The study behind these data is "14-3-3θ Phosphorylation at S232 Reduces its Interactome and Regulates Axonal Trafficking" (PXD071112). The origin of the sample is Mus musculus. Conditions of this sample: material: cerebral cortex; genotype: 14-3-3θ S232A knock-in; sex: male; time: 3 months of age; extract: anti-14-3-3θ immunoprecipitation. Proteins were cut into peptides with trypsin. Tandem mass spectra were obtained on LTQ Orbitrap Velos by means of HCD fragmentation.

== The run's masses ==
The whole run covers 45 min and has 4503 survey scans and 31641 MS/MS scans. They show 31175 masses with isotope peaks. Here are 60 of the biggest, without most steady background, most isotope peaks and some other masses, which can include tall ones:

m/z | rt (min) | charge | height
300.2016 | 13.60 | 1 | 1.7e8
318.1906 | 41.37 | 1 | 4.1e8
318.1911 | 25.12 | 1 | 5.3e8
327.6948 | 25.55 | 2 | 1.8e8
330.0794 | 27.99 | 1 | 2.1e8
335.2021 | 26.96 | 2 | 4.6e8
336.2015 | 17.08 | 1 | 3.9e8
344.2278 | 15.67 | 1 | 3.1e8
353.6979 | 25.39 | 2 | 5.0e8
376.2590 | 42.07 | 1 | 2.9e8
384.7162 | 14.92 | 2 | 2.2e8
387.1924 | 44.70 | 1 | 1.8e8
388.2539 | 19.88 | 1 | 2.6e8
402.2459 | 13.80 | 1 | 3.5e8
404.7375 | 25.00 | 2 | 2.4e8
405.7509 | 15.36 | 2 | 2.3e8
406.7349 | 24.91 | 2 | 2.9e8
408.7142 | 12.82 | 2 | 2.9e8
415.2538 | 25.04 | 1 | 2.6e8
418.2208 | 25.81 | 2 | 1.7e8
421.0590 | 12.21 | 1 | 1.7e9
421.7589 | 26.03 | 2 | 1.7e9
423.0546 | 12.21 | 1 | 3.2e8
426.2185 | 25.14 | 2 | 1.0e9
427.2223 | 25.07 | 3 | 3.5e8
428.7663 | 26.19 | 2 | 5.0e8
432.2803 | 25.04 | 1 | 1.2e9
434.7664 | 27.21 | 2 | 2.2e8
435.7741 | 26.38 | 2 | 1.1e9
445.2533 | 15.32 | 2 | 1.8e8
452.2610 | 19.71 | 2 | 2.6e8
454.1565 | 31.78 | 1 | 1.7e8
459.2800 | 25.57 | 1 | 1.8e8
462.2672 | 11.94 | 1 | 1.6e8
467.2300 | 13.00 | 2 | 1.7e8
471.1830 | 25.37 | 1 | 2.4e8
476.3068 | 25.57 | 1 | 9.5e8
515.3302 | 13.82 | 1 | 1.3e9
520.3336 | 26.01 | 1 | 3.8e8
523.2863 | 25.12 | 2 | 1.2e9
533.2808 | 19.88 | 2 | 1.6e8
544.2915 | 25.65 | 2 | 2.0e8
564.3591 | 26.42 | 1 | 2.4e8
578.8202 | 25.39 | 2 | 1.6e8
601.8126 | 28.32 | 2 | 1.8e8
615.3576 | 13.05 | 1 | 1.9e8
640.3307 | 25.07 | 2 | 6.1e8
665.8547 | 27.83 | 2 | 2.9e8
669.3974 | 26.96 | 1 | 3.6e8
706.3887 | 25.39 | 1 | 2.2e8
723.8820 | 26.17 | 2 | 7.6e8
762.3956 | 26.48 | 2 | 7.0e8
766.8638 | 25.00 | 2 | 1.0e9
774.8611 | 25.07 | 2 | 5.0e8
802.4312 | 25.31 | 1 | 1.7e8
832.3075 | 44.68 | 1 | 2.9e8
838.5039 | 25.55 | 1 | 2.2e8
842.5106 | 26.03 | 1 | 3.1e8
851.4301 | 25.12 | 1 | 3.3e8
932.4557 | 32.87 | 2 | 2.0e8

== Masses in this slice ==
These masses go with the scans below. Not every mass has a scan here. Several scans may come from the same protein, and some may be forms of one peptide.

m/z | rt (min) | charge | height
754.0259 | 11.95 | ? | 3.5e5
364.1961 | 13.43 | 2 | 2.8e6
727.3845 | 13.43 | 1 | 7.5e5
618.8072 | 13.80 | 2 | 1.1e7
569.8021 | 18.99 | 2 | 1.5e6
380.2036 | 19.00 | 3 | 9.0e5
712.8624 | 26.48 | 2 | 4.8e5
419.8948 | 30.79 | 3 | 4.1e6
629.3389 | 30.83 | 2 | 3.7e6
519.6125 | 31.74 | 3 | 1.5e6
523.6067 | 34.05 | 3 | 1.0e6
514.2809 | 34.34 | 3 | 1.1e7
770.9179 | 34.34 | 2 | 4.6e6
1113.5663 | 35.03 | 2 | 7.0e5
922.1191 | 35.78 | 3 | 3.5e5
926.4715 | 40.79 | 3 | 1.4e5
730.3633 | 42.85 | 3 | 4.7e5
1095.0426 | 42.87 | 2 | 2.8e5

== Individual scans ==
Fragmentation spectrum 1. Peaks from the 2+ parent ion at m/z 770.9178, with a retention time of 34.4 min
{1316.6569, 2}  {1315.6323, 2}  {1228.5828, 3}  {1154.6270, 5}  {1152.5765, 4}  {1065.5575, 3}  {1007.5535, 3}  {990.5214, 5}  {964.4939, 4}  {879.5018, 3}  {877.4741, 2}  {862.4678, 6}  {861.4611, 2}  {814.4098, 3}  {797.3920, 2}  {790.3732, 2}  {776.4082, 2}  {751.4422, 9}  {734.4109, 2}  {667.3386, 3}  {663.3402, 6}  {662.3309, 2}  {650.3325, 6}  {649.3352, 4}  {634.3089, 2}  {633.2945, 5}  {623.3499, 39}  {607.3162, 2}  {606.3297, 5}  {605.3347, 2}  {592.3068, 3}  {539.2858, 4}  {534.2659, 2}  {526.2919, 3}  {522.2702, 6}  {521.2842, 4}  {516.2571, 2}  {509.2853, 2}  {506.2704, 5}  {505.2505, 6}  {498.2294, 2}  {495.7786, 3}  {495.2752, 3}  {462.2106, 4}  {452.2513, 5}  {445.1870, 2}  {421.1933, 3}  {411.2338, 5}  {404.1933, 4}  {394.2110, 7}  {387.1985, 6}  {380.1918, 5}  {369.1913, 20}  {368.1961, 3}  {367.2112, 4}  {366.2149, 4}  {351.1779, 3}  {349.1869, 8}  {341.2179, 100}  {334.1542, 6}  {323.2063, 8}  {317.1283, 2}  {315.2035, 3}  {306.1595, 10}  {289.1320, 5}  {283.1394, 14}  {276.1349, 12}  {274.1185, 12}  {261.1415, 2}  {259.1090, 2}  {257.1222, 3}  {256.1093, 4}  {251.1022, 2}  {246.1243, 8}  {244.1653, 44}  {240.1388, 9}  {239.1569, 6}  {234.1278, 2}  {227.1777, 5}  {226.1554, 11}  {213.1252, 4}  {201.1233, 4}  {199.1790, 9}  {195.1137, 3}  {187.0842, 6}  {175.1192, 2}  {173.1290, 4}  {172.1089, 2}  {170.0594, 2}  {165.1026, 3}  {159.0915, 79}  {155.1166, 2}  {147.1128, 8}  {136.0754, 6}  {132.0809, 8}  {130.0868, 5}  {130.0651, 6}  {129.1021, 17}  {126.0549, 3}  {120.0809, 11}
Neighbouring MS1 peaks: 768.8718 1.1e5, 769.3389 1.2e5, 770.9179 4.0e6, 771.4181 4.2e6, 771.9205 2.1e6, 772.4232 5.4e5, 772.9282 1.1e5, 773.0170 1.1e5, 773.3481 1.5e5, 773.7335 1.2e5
Best match: LSWFQQKPGQPPK
Estimated probability: 99%
Annotation:
147.11,y(1)
244.17,y(2)
341.22,y(3)
526.29,y(5)
623.35,y(6)
751.44,y(7)
879.50,y(8)
1007.55,y(9)
1154.63,y(10)
201.12,b(2)
387.20,b(3)
534.27,b(4)
662.33,b(5)
790.37,b(6)
649.34,b(11)^2
129.10,y(1)-H2O
130.09,y(1)-NH3
226.16,y(2)-H2O
323.21,y(3)-H2O
452.25,y(4)-NH3
606.33,y(6)-NH3
734.41,y(7)-NH3
862.47,y(8)-NH3
990.52,y(9)-NH3
495.78,y(9)-NH3^2
369.19,b(3)-H2O
516.26,b(4)-H2O
592.31,b(10)-NH3^2
173.13,a(2)
506.27,a(4)
195.11,int(PP)
246.12,int(SW-CO)
256.11,int(SW-H2O)
257.12,int(QQ)
274.12,int(SW)
276.13,int(FQ)
283.14,int(PGQ)
306.16,int(WF-CO)
334.15,int(WF)
380.19,int(PGQP)
404.19,int(FQQ)
411.23,int(QKPG)
462.21,int(WFQ)
120.08,Imm-F
159.09,Imm-W

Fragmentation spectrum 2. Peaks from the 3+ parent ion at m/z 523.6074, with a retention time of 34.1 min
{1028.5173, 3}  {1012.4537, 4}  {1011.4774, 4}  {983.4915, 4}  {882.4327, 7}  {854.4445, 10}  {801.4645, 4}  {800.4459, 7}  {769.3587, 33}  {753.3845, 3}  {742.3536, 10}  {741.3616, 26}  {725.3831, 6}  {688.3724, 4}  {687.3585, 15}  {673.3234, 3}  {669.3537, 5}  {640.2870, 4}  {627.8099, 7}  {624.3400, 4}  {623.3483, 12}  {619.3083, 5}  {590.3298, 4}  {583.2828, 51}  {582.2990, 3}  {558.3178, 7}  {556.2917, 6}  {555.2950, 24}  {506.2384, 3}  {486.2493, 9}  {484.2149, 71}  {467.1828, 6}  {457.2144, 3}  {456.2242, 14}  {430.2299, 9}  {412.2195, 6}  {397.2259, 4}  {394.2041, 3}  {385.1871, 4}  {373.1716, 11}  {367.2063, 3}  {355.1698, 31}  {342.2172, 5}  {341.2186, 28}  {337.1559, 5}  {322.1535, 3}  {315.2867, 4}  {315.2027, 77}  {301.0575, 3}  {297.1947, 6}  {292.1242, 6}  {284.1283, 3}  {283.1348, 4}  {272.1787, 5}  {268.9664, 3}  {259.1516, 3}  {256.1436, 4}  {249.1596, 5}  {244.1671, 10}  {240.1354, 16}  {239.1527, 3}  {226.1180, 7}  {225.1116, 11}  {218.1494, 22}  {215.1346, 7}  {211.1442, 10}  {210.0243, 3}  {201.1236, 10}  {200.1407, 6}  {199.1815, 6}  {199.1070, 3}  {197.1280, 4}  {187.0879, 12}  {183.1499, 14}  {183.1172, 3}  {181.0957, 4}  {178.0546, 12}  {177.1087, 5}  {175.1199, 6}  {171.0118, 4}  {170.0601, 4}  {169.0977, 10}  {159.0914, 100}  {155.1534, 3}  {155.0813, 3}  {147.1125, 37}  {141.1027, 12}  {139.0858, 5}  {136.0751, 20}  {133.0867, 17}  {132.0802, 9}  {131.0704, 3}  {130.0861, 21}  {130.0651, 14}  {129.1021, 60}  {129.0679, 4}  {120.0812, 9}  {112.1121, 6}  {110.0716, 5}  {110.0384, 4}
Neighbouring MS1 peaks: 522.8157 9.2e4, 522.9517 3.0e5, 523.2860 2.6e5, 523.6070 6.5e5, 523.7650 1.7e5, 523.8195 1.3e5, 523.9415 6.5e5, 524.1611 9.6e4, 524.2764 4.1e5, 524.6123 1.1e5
Best match: (+26)-RGDEVWIEKDPAK
Estimated probability: 85%
Protein: Complement C1q subcomponent subunit A (C1qa, P98086)
Annotation:
147.11,y(1)
218.15,y(2)
315.20,y(3)
430.23,y(4)
558.32,y(5)
687.36,y(6)
800.45,y(7)
355.17,b(3)
484.21,b(4)
583.28,b(5)
769.36,b(6)
385.19,b(6)^2
882.43,b(7)
1011.48,b(8)
506.24,b(8)^2
627.81,b(10)^2
129.10,y(1)-H2O
130.09,y(1)-NH3
200.14,y(2)-H2O
201.12,y(2)-NH3
412.22,y(4)-H2O
669.35,y(6)-H2O
337.16,b(3)-H2O
467.18,b(4)-NH3
283.13,b(5)-H2O^2
619.31,b(10)-NH3^2
741.36,a(6)
854.44,a(7)
983.49,a(8)
141.10,int(PA-CO)
169.10,int(PA)
373.17,int(EKD)
159.09,Imm-W

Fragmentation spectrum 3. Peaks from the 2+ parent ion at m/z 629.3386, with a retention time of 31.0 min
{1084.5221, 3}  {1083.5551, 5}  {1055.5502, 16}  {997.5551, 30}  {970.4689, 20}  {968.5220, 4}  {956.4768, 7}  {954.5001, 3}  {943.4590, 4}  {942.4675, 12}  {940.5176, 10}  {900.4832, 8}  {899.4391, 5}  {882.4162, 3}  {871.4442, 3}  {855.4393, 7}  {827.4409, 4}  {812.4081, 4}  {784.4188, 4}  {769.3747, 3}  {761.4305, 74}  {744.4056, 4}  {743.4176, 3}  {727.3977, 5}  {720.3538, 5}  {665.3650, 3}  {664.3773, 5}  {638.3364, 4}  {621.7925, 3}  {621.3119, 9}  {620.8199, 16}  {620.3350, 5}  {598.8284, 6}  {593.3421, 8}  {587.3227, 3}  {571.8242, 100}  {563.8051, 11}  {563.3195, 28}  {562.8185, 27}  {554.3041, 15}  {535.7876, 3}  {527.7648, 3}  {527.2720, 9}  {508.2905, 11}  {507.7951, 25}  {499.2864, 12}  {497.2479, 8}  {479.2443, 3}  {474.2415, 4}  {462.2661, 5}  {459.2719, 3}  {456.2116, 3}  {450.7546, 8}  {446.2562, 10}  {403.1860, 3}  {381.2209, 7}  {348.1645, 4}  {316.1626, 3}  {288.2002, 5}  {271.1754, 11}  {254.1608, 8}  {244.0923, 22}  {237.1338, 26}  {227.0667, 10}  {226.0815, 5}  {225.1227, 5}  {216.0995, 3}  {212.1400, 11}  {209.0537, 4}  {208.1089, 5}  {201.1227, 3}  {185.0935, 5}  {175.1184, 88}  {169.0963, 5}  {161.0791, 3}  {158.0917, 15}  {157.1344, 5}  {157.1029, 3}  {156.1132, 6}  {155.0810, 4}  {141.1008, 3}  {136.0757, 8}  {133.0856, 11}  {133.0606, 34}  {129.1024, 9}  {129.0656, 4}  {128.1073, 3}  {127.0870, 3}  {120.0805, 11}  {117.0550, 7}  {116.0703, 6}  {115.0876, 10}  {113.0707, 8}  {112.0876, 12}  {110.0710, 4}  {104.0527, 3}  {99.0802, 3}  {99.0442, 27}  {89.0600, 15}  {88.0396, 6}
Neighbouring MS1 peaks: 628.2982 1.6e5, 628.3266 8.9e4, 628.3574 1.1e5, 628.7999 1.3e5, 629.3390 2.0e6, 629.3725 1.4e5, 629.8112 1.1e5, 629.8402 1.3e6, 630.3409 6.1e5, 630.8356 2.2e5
Best match: DQPRPAFSAIR
Estimated probability: 99%
Protein: Complement C1q subcomponent subunit A (C1qa, P98086)
Annotation:
175.12,y(1)
288.20,y(2)
593.34,y(5)
664.38,y(6)
761.43,y(7)
381.22,y(7)^2
459.27,y(8)^2
507.80,y(9)^2
571.82,y(10)^2
244.09,b(2)
497.25,b(4)
812.41,b(7)
899.44,b(8)
970.47,b(9)
1083.56,b(10)
158.09,y(1)-NH3
271.18,y(2)-NH3
743.42,y(7)-H2O
744.41,y(7)-NH3
450.75,y(8)-NH3^2
997.56,y(9)-NH3
499.29,y(9)-NH3^2
562.82,y(10)-H2O^2
563.32,y(10)-NH3^2
226.08,b(2)-H2O
227.07,b(2)-NH3
479.24,b(4)-H2O
882.42,b(8)-NH3
88.04,a(1)
216.10,a(2)
871.44,a(8)
620.34,parent-H2O^2
620.82,parent-NH3^2
141.10,int(PA-CO)
169.10,int(PA)
254.16,int(PR)
316.16,int(PAF)
587.32,int(PAFSAI)
112.09,Imm-R-NH3
120.08,Imm-F

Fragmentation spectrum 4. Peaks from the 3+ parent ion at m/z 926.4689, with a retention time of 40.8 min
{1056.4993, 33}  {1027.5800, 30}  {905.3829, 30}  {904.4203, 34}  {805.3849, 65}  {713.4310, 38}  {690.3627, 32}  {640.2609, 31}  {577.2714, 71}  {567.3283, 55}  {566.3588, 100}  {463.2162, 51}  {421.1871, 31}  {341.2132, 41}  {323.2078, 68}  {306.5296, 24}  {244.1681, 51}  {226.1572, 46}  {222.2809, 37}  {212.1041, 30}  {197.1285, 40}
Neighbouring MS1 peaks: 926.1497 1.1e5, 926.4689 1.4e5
Best match: none found

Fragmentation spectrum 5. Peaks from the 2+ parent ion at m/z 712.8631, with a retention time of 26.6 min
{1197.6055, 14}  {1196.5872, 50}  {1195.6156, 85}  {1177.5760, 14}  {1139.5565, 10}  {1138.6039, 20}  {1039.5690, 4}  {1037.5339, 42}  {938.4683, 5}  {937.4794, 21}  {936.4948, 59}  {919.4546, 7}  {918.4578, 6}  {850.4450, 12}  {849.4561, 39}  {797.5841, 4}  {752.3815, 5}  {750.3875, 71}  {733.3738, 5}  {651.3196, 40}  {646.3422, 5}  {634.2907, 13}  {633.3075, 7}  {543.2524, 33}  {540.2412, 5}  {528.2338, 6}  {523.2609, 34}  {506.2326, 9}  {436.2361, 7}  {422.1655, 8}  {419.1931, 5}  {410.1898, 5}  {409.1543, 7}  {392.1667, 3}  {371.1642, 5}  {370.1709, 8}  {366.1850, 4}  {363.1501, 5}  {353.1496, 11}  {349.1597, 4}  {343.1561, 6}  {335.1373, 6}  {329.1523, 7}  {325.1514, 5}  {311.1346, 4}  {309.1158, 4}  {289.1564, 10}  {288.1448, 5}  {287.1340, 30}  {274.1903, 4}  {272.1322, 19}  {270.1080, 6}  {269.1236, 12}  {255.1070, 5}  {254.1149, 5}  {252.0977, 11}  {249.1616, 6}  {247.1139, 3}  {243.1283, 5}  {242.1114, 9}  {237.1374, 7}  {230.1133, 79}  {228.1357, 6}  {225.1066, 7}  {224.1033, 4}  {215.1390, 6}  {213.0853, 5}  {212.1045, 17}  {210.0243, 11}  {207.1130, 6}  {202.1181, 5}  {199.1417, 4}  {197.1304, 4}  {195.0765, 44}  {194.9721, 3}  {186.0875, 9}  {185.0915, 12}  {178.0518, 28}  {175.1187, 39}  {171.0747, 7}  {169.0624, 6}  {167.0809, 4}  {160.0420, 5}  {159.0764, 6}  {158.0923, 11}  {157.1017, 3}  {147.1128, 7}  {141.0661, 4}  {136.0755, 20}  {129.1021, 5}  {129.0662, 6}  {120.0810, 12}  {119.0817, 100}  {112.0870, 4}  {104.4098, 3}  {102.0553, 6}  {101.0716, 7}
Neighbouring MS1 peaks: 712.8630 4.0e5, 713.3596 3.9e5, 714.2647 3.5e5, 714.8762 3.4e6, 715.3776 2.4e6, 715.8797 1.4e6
Best match: TQGTTSVVQSFNR
Estimated probability: 99%
Annotation:
175.12,y(1)
523.26,y(4)
651.32,y(5)
750.39,y(6)
849.46,y(7)
936.49,y(8)
1037.53,y(9)
1195.62,y(11)
230.11,b(2)
287.13,b(3)
158.09,y(1)-NH3
272.13,y(2)-NH3
506.23,y(4)-NH3
633.31,y(5)-H2O
634.29,y(5)-NH3
919.45,y(8)-NH3
212.10,b(2)-H2O
213.09,b(2)-NH3
269.12,b(3)-H2O
270.11,b(3)-NH3
370.17,b(4)-H2O
202.12,a(2)
141.07,int(GT-H2O)
159.08,int(GT)
186.09,int(QG)
199.14,int(VV)
228.14,int(VQ)
101.07,Imm-Q
112.09,Imm-R-NH3
120.08,Imm-F

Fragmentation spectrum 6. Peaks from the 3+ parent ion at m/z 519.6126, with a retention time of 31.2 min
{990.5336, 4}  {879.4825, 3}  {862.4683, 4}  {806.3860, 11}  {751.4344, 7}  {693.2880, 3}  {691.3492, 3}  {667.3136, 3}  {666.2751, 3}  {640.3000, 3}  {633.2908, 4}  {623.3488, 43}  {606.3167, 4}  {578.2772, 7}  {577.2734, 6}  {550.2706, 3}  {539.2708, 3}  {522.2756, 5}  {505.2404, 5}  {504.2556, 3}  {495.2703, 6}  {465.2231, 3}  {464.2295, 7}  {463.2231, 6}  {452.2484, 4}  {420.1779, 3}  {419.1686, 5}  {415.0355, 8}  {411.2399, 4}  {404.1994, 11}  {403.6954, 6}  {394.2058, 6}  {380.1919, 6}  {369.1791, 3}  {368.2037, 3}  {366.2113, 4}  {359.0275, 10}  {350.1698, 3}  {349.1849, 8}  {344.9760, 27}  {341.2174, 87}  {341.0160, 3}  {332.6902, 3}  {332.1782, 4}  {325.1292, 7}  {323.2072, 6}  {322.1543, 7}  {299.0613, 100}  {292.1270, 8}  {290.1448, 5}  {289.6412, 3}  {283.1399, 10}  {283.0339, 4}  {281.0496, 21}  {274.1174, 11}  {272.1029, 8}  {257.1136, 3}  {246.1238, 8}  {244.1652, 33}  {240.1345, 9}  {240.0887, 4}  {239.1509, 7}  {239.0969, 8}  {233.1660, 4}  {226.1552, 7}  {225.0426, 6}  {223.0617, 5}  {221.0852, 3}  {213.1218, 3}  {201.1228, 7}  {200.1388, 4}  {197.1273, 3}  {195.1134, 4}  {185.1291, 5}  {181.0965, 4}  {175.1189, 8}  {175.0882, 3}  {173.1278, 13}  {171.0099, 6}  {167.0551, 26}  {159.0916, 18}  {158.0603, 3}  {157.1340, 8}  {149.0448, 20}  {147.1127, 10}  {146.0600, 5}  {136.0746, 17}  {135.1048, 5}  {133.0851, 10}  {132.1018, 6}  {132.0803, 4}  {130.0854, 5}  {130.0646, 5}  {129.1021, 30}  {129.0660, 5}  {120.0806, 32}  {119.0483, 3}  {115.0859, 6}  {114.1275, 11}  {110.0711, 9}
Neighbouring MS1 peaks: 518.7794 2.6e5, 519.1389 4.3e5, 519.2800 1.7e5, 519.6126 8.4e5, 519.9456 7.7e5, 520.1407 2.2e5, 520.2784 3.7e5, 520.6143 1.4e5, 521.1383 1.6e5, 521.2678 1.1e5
Compared with scan 1, the neutral mass is about 15.99 Da heavier. Recurring here: scan 1's b(2), y(1), y(2), y(3) and y(6). Moved by the same mass: scan 1's b(4) to 550.27, b(6) to 806.39.
Best match: LSW(ox)FQQKPGQPPK
Estimated probability: 75%
Annotation:
147.11,y(1)
244.17,y(2)
341.22,y(3)
623.35,y(6)
201.12,b(2)
550.27,b(4)
806.39,b(6)
129.10,y(1)-H2O
130.09,y(1)-NH3
226.16,y(2)-H2O
323.21,y(3)-H2O
452.25,y(4)-NH3
862.47,y(8)-NH3
990.53,y(9)-NH3
173.13,a(2)
283.14,int(PGQ)
380.19,int(PGQP)
120.08,Imm-F
159.09,Imm-W

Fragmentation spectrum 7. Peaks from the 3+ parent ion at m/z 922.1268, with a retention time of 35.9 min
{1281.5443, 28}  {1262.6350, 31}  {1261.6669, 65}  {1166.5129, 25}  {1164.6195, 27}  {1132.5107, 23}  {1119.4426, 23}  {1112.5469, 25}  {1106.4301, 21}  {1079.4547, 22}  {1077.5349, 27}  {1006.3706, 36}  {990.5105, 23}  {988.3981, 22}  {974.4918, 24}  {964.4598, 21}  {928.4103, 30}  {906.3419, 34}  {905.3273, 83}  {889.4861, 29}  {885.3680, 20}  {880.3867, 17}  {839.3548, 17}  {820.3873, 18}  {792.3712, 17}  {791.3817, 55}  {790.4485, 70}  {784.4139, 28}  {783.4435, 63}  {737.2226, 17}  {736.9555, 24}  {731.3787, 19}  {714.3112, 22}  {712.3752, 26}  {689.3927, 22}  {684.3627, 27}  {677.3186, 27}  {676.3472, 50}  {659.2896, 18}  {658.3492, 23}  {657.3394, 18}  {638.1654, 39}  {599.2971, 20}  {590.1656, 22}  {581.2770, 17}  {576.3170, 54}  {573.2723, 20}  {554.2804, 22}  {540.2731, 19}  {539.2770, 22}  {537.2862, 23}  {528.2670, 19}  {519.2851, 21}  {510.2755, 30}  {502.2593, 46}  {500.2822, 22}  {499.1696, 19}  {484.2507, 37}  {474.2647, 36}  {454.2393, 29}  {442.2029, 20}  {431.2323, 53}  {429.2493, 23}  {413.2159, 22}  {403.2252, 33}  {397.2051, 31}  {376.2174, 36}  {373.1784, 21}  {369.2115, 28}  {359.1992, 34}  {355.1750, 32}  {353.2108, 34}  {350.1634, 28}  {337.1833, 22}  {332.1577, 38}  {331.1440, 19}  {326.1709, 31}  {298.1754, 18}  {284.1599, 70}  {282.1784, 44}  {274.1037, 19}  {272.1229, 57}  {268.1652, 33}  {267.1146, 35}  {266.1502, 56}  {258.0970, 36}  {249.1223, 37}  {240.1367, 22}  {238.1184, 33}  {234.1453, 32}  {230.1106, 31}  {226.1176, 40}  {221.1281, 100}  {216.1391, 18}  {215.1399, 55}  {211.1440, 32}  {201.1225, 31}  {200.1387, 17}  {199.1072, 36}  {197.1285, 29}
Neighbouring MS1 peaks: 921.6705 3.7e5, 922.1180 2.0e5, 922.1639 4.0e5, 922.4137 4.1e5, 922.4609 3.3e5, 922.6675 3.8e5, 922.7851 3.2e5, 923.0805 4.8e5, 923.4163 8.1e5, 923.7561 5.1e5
Best match: unknown

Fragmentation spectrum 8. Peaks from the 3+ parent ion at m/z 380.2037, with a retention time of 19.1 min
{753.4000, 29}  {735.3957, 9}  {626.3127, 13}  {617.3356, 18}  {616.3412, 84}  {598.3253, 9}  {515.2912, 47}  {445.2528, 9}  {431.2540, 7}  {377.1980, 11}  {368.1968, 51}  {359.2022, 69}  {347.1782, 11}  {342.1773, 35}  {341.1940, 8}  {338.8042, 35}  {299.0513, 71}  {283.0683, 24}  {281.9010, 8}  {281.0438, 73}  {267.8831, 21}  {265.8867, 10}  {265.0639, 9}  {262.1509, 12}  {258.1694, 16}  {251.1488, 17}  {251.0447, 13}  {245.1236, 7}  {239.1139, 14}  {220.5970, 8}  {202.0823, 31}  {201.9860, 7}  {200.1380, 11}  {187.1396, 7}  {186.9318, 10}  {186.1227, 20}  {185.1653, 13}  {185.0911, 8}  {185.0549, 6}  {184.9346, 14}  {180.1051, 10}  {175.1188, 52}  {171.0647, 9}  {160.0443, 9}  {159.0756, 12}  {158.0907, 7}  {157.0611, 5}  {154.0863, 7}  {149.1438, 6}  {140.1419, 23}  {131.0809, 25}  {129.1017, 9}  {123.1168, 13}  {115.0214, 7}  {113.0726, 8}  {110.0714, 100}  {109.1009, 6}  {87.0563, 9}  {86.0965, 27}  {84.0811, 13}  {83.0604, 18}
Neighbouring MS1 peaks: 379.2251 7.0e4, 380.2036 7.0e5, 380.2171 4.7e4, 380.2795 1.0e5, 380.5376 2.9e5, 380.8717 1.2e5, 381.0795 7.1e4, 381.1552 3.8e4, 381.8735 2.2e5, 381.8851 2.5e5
Best match: ASNLHTGVPSR
Estimated probability: 99%
Protein: Immunoglobulin kappa chain variable 15-103 (Igkv15-103, A0A140T8P3)
Annotation:
175.12,y(1)
262.15,y(2)
359.20,y(3)
180.11,y(3)^2
515.29,y(5)
616.34,y(6)
753.40,y(7)
377.20,y(7)^2
159.08,b(2)
158.09,y(1)-NH3
341.19,y(3)-H2O
342.18,y(3)-NH3
598.33,y(6)-H2O
735.40,y(7)-H2O
368.20,b(4)-H2O
131.08,a(2)
245.12,a(3)
185.09,int(PS)
202.08,int(SN)
239.11,int(HT)
251.15,int(LH)
86.10,Imm-L/I
87.06,Imm-N
110.07,Imm-H

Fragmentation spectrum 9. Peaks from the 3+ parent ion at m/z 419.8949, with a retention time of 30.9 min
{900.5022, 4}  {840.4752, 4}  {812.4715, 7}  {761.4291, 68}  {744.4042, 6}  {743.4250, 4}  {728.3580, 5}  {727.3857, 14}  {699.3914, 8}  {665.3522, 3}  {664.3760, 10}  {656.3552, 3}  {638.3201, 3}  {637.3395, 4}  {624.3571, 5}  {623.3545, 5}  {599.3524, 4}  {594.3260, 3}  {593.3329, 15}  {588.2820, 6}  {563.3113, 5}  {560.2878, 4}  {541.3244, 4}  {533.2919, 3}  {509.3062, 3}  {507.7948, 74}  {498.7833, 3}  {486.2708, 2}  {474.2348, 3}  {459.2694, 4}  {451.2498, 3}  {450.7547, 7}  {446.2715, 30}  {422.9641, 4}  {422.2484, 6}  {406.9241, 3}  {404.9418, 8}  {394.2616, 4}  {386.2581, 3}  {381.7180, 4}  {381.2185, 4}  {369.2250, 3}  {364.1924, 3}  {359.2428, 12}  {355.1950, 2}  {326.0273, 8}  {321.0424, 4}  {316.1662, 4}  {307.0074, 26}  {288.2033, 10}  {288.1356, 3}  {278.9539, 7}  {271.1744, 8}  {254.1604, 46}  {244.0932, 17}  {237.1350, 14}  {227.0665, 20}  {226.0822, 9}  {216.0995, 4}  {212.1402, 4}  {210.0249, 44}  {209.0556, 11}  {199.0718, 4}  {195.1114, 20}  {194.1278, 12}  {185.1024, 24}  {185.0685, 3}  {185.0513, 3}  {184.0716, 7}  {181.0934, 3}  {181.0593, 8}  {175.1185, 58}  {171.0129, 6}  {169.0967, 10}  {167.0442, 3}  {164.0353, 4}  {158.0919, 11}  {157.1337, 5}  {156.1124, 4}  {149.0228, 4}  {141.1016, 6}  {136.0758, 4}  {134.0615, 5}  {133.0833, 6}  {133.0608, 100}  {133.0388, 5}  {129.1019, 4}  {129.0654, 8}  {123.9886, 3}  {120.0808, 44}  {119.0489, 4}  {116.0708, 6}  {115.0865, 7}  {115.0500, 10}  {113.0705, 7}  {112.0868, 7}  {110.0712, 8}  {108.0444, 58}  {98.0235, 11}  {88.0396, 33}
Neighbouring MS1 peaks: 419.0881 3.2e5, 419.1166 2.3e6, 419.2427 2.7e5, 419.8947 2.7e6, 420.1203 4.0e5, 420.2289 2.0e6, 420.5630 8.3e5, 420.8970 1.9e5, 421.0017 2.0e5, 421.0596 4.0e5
The same neutral mass as scan 3, in a different charge state and at about the same time. Recurring here: that scan's b(2), y(1), y(2), y(6), y(7), y(7)^2, y(8)^2 and y(9)^2.
Best match: DQPRPAFSAIR
Estimated probability: 99%
Protein: Complement C1q subcomponent subunit A (C1qa, P98086)
Annotation:
175.12,y(1)
288.20,y(2)
359.24,y(3)
446.27,y(4)
664.38,y(6)
761.43,y(7)
381.22,y(7)^2
459.27,y(8)^2
507.79,y(9)^2
244.09,b(2)
158.09,y(1)-NH3
271.17,y(2)-NH3
743.43,y(7)-H2O
744.40,y(7)-NH3
900.50,y(8)-NH3
450.75,y(8)-NH3^2
563.31,y(10)-NH3^2
226.08,b(2)-H2O
227.07,b(2)-NH3
88.04,a(1)
216.10,a(2)
316.17,int(PAF)
422.25,int(PRPA)
474.23,int(PAFSA)
656.36,int(PRPAFS)
112.09,Imm-R-NH3
120.08,Imm-F

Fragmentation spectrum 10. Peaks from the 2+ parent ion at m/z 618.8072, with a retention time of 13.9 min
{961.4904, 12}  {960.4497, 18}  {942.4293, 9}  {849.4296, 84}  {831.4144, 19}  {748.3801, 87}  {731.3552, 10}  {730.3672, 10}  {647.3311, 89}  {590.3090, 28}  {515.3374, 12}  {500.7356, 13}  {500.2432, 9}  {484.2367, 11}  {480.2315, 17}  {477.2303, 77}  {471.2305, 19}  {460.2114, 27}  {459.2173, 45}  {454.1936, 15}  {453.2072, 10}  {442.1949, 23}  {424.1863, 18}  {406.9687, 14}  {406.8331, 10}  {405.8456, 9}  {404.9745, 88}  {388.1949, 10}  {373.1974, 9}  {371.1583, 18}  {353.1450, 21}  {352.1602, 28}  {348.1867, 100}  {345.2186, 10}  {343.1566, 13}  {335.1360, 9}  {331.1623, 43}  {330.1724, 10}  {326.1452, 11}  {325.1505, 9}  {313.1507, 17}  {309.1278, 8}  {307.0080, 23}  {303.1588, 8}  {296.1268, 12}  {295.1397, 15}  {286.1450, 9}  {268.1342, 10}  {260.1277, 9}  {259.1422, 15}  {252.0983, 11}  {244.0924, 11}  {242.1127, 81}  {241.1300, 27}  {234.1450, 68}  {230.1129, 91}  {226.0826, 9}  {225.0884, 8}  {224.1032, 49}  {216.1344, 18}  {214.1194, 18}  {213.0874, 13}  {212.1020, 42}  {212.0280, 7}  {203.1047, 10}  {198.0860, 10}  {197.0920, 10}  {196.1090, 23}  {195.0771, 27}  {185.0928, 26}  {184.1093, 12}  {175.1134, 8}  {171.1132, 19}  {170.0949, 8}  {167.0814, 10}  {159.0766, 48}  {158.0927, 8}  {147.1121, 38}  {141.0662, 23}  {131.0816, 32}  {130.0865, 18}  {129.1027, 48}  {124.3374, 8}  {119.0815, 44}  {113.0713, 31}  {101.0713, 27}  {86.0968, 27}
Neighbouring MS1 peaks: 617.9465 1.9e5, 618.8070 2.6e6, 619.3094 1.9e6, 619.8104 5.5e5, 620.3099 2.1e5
Best match: GTTQTTGIENSK
Estimated probability: 99%
Annotation:
147.11,y(1)
234.15,y(2)
348.19,y(3)
477.23,y(4)
590.31,y(5)
647.33,y(6)
748.38,y(7)
849.43,y(8)
159.08,b(2)
260.13,b(3)
129.10,y(1)-H2O
130.09,y(1)-NH3
216.13,y(2)-H2O
330.17,y(3)-H2O
331.16,y(3)-NH3
459.22,y(4)-H2O
460.21,y(4)-NH3
730.37,y(7)-H2O
731.36,y(7)-NH3
831.41,y(8)-H2O
960.45,y(9)-NH3
141.07,b(2)-H2O
242.11,b(3)-H2O
371.16,b(4)-NH3
131.08,a(2)
171.11,int(GI)
212.10,int(TQ-H2O)
226.08,int(EN-H2O)
230.11,int(TQ)
244.09,int(EN)
86.10,Imm-L/I
101.07,Imm-Q

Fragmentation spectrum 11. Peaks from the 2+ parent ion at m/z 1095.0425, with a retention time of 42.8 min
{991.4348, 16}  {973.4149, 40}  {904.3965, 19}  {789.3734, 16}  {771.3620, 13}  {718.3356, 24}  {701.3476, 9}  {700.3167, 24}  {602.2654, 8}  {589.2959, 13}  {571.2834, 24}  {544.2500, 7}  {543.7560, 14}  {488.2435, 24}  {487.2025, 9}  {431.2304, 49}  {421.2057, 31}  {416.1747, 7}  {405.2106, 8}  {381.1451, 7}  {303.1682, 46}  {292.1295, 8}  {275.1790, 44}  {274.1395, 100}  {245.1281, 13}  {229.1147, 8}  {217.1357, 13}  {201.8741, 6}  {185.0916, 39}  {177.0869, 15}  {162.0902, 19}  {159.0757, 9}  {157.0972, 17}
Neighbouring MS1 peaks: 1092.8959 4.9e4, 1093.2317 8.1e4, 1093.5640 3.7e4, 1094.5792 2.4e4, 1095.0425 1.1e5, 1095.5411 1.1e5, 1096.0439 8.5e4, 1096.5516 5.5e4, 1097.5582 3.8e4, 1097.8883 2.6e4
Best match: (+26)-IYQGTEADSIFSGFLIFPSA
Estimated probability: 90%
Protein: Complement C1q subcomponent subunit A (C1qa, P98086)
Annotation:
177.09,y(2)
274.14,y(3)
421.21,y(4)
303.17,b(2)
431.23,b(3)
488.24,b(4)
589.30,b(5)
718.34,b(6)
789.37,b(7)
904.40,b(8)
991.43,b(9)
159.08,y(2)-H2O
571.28,b(5)-H2O
700.32,b(6)-H2O
771.36,b(7)-H2O
973.41,b(9)-H2O
275.18,a(2)
157.10,int(PS-CO)
185.09,int(PS)
245.13,int(FP)
292.13,int(YQ)
405.21,int(IFSG)
416.17,int(QGTE)

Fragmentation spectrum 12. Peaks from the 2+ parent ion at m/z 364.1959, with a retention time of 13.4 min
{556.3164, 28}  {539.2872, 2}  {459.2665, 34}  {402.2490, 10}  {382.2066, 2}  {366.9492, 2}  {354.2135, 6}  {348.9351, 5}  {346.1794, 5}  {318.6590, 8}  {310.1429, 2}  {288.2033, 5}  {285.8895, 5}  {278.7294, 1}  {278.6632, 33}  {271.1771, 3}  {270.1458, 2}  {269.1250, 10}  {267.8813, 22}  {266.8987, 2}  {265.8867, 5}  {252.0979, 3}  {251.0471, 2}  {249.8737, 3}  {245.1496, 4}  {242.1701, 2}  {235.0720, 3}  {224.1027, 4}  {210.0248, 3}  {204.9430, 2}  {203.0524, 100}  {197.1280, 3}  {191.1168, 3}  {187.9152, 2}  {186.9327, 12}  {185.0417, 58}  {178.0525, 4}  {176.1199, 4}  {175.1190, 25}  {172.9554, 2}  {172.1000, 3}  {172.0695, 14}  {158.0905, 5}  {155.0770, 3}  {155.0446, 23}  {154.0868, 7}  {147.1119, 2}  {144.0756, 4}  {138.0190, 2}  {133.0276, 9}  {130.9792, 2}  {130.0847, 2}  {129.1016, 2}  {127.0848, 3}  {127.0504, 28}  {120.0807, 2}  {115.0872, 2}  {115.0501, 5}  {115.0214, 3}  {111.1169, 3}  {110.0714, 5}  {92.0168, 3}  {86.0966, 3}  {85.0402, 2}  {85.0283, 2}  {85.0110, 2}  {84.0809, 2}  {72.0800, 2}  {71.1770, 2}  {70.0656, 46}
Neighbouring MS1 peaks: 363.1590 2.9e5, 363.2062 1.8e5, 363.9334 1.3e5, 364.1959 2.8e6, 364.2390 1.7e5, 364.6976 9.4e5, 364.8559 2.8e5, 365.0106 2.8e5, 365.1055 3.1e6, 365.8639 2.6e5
Best match: GNPGNIR
Estimated probability: 95%
Protein: Complement C1q subcomponent subunit A (C1qa, P98086)
Annotation:
175.12,y(1)
288.20,y(2)
402.25,y(3)
459.27,y(4)
556.32,y(5)
278.66,y(5)^2
172.07,b(2)
269.13,b(3)
158.09,y(1)-NH3
271.18,y(2)-NH3
539.29,y(5)-NH3
270.15,y(5)-NH3^2
155.04,b(2)-NH3
252.10,b(3)-NH3
144.08,a(2)
382.21,int(PGNI)
70.07,Imm-P
86.10,Imm-L/I

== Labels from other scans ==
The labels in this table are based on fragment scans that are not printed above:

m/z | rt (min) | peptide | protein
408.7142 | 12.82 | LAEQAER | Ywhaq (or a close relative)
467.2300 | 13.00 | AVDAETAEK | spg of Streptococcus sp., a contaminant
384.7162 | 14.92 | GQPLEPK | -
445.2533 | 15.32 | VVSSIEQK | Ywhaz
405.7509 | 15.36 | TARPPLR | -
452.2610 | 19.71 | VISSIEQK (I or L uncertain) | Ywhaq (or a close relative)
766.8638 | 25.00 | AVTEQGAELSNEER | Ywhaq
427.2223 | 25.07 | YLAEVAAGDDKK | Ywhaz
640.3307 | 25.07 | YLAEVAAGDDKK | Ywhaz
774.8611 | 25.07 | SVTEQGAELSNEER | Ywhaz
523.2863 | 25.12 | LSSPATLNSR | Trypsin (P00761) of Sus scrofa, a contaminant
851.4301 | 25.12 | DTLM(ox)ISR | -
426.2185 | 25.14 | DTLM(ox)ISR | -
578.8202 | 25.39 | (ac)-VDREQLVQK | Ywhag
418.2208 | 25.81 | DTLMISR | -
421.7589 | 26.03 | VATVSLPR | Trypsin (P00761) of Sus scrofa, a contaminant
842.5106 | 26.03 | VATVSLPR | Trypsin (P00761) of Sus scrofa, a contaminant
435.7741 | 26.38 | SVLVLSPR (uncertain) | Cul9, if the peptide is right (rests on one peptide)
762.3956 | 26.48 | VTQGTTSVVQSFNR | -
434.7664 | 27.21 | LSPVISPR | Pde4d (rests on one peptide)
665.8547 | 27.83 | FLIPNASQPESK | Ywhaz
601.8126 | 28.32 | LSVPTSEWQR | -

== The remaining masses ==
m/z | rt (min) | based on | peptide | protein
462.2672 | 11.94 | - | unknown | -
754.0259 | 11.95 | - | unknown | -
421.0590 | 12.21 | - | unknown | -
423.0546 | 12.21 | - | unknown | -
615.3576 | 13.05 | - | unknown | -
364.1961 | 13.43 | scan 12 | GNPGNIR | C1qa
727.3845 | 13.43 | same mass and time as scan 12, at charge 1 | GNPGNIR | C1qa
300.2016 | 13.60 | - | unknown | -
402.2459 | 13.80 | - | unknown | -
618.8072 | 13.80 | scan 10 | GTTQTTGIENSK | -
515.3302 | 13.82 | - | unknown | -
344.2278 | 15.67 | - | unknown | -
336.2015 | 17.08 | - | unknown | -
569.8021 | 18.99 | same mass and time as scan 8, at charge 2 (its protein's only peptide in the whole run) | ASNLHTGVPSR | Igkv15-103 (rests on one peptide)
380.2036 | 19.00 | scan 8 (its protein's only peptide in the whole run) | ASNLHTGVPSR | Igkv15-103 (rests on one peptide)
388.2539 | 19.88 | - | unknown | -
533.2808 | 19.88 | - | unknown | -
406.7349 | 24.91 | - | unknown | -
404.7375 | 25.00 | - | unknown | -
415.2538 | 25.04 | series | likely an ethoxylated polymer, one of a series with steps of C2H4O | -
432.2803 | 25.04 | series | likely an ethoxylated polymer, one of a series with steps of C2H4O | -
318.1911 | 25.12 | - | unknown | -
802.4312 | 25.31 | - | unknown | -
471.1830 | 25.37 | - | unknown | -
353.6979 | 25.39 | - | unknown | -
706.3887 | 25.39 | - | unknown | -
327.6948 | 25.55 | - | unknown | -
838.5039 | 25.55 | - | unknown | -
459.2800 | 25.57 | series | likely an ethoxylated polymer, one of a series with steps of C2H4O | -
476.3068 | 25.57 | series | likely an ethoxylated polymer, one of a series with steps of C2H4O | -
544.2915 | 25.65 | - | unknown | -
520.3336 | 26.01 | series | likely an ethoxylated polymer, one of a series with steps of C2H4O | -
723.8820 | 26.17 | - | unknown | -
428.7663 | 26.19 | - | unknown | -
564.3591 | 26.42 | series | likely an ethoxylated polymer, one of a series with steps of C2H4O | -
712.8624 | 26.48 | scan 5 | TQGTTSVVQSFNR | -
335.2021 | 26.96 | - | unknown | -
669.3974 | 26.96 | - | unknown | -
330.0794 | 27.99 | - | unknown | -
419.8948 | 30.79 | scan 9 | DQPRPAFSAIR | C1qa
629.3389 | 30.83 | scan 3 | DQPRPAFSAIR | C1qa
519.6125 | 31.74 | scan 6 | LSW(ox)FQQKPGQPPK (uncertain) | -
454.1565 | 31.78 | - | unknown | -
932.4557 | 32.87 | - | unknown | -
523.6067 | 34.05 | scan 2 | (+26)-RGDEVWIEKDPAK | C1qa
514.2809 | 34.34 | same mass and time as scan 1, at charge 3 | LSWFQQKPGQPPK | -
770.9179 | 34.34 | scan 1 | LSWFQQKPGQPPK | -
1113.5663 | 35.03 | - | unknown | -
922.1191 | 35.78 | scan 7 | unknown | -
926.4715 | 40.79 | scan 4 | unknown | -
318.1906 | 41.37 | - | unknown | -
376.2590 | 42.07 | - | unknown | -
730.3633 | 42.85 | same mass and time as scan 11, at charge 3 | (+26)-IYQGTEADSIFSGFLIFPSA | C1qa
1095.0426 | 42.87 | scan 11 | (+26)-IYQGTEADSIFSGFLIFPSA | C1qa
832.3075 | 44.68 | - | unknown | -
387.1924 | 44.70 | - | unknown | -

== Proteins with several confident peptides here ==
- Scans 2, 3, 9, 11 and 12: 4 peptides of Complement C1q subcomponent subunit A (C1qa, P98086). These scans cover residues 104-121, 211-223 and 226-245 of its 245 residues.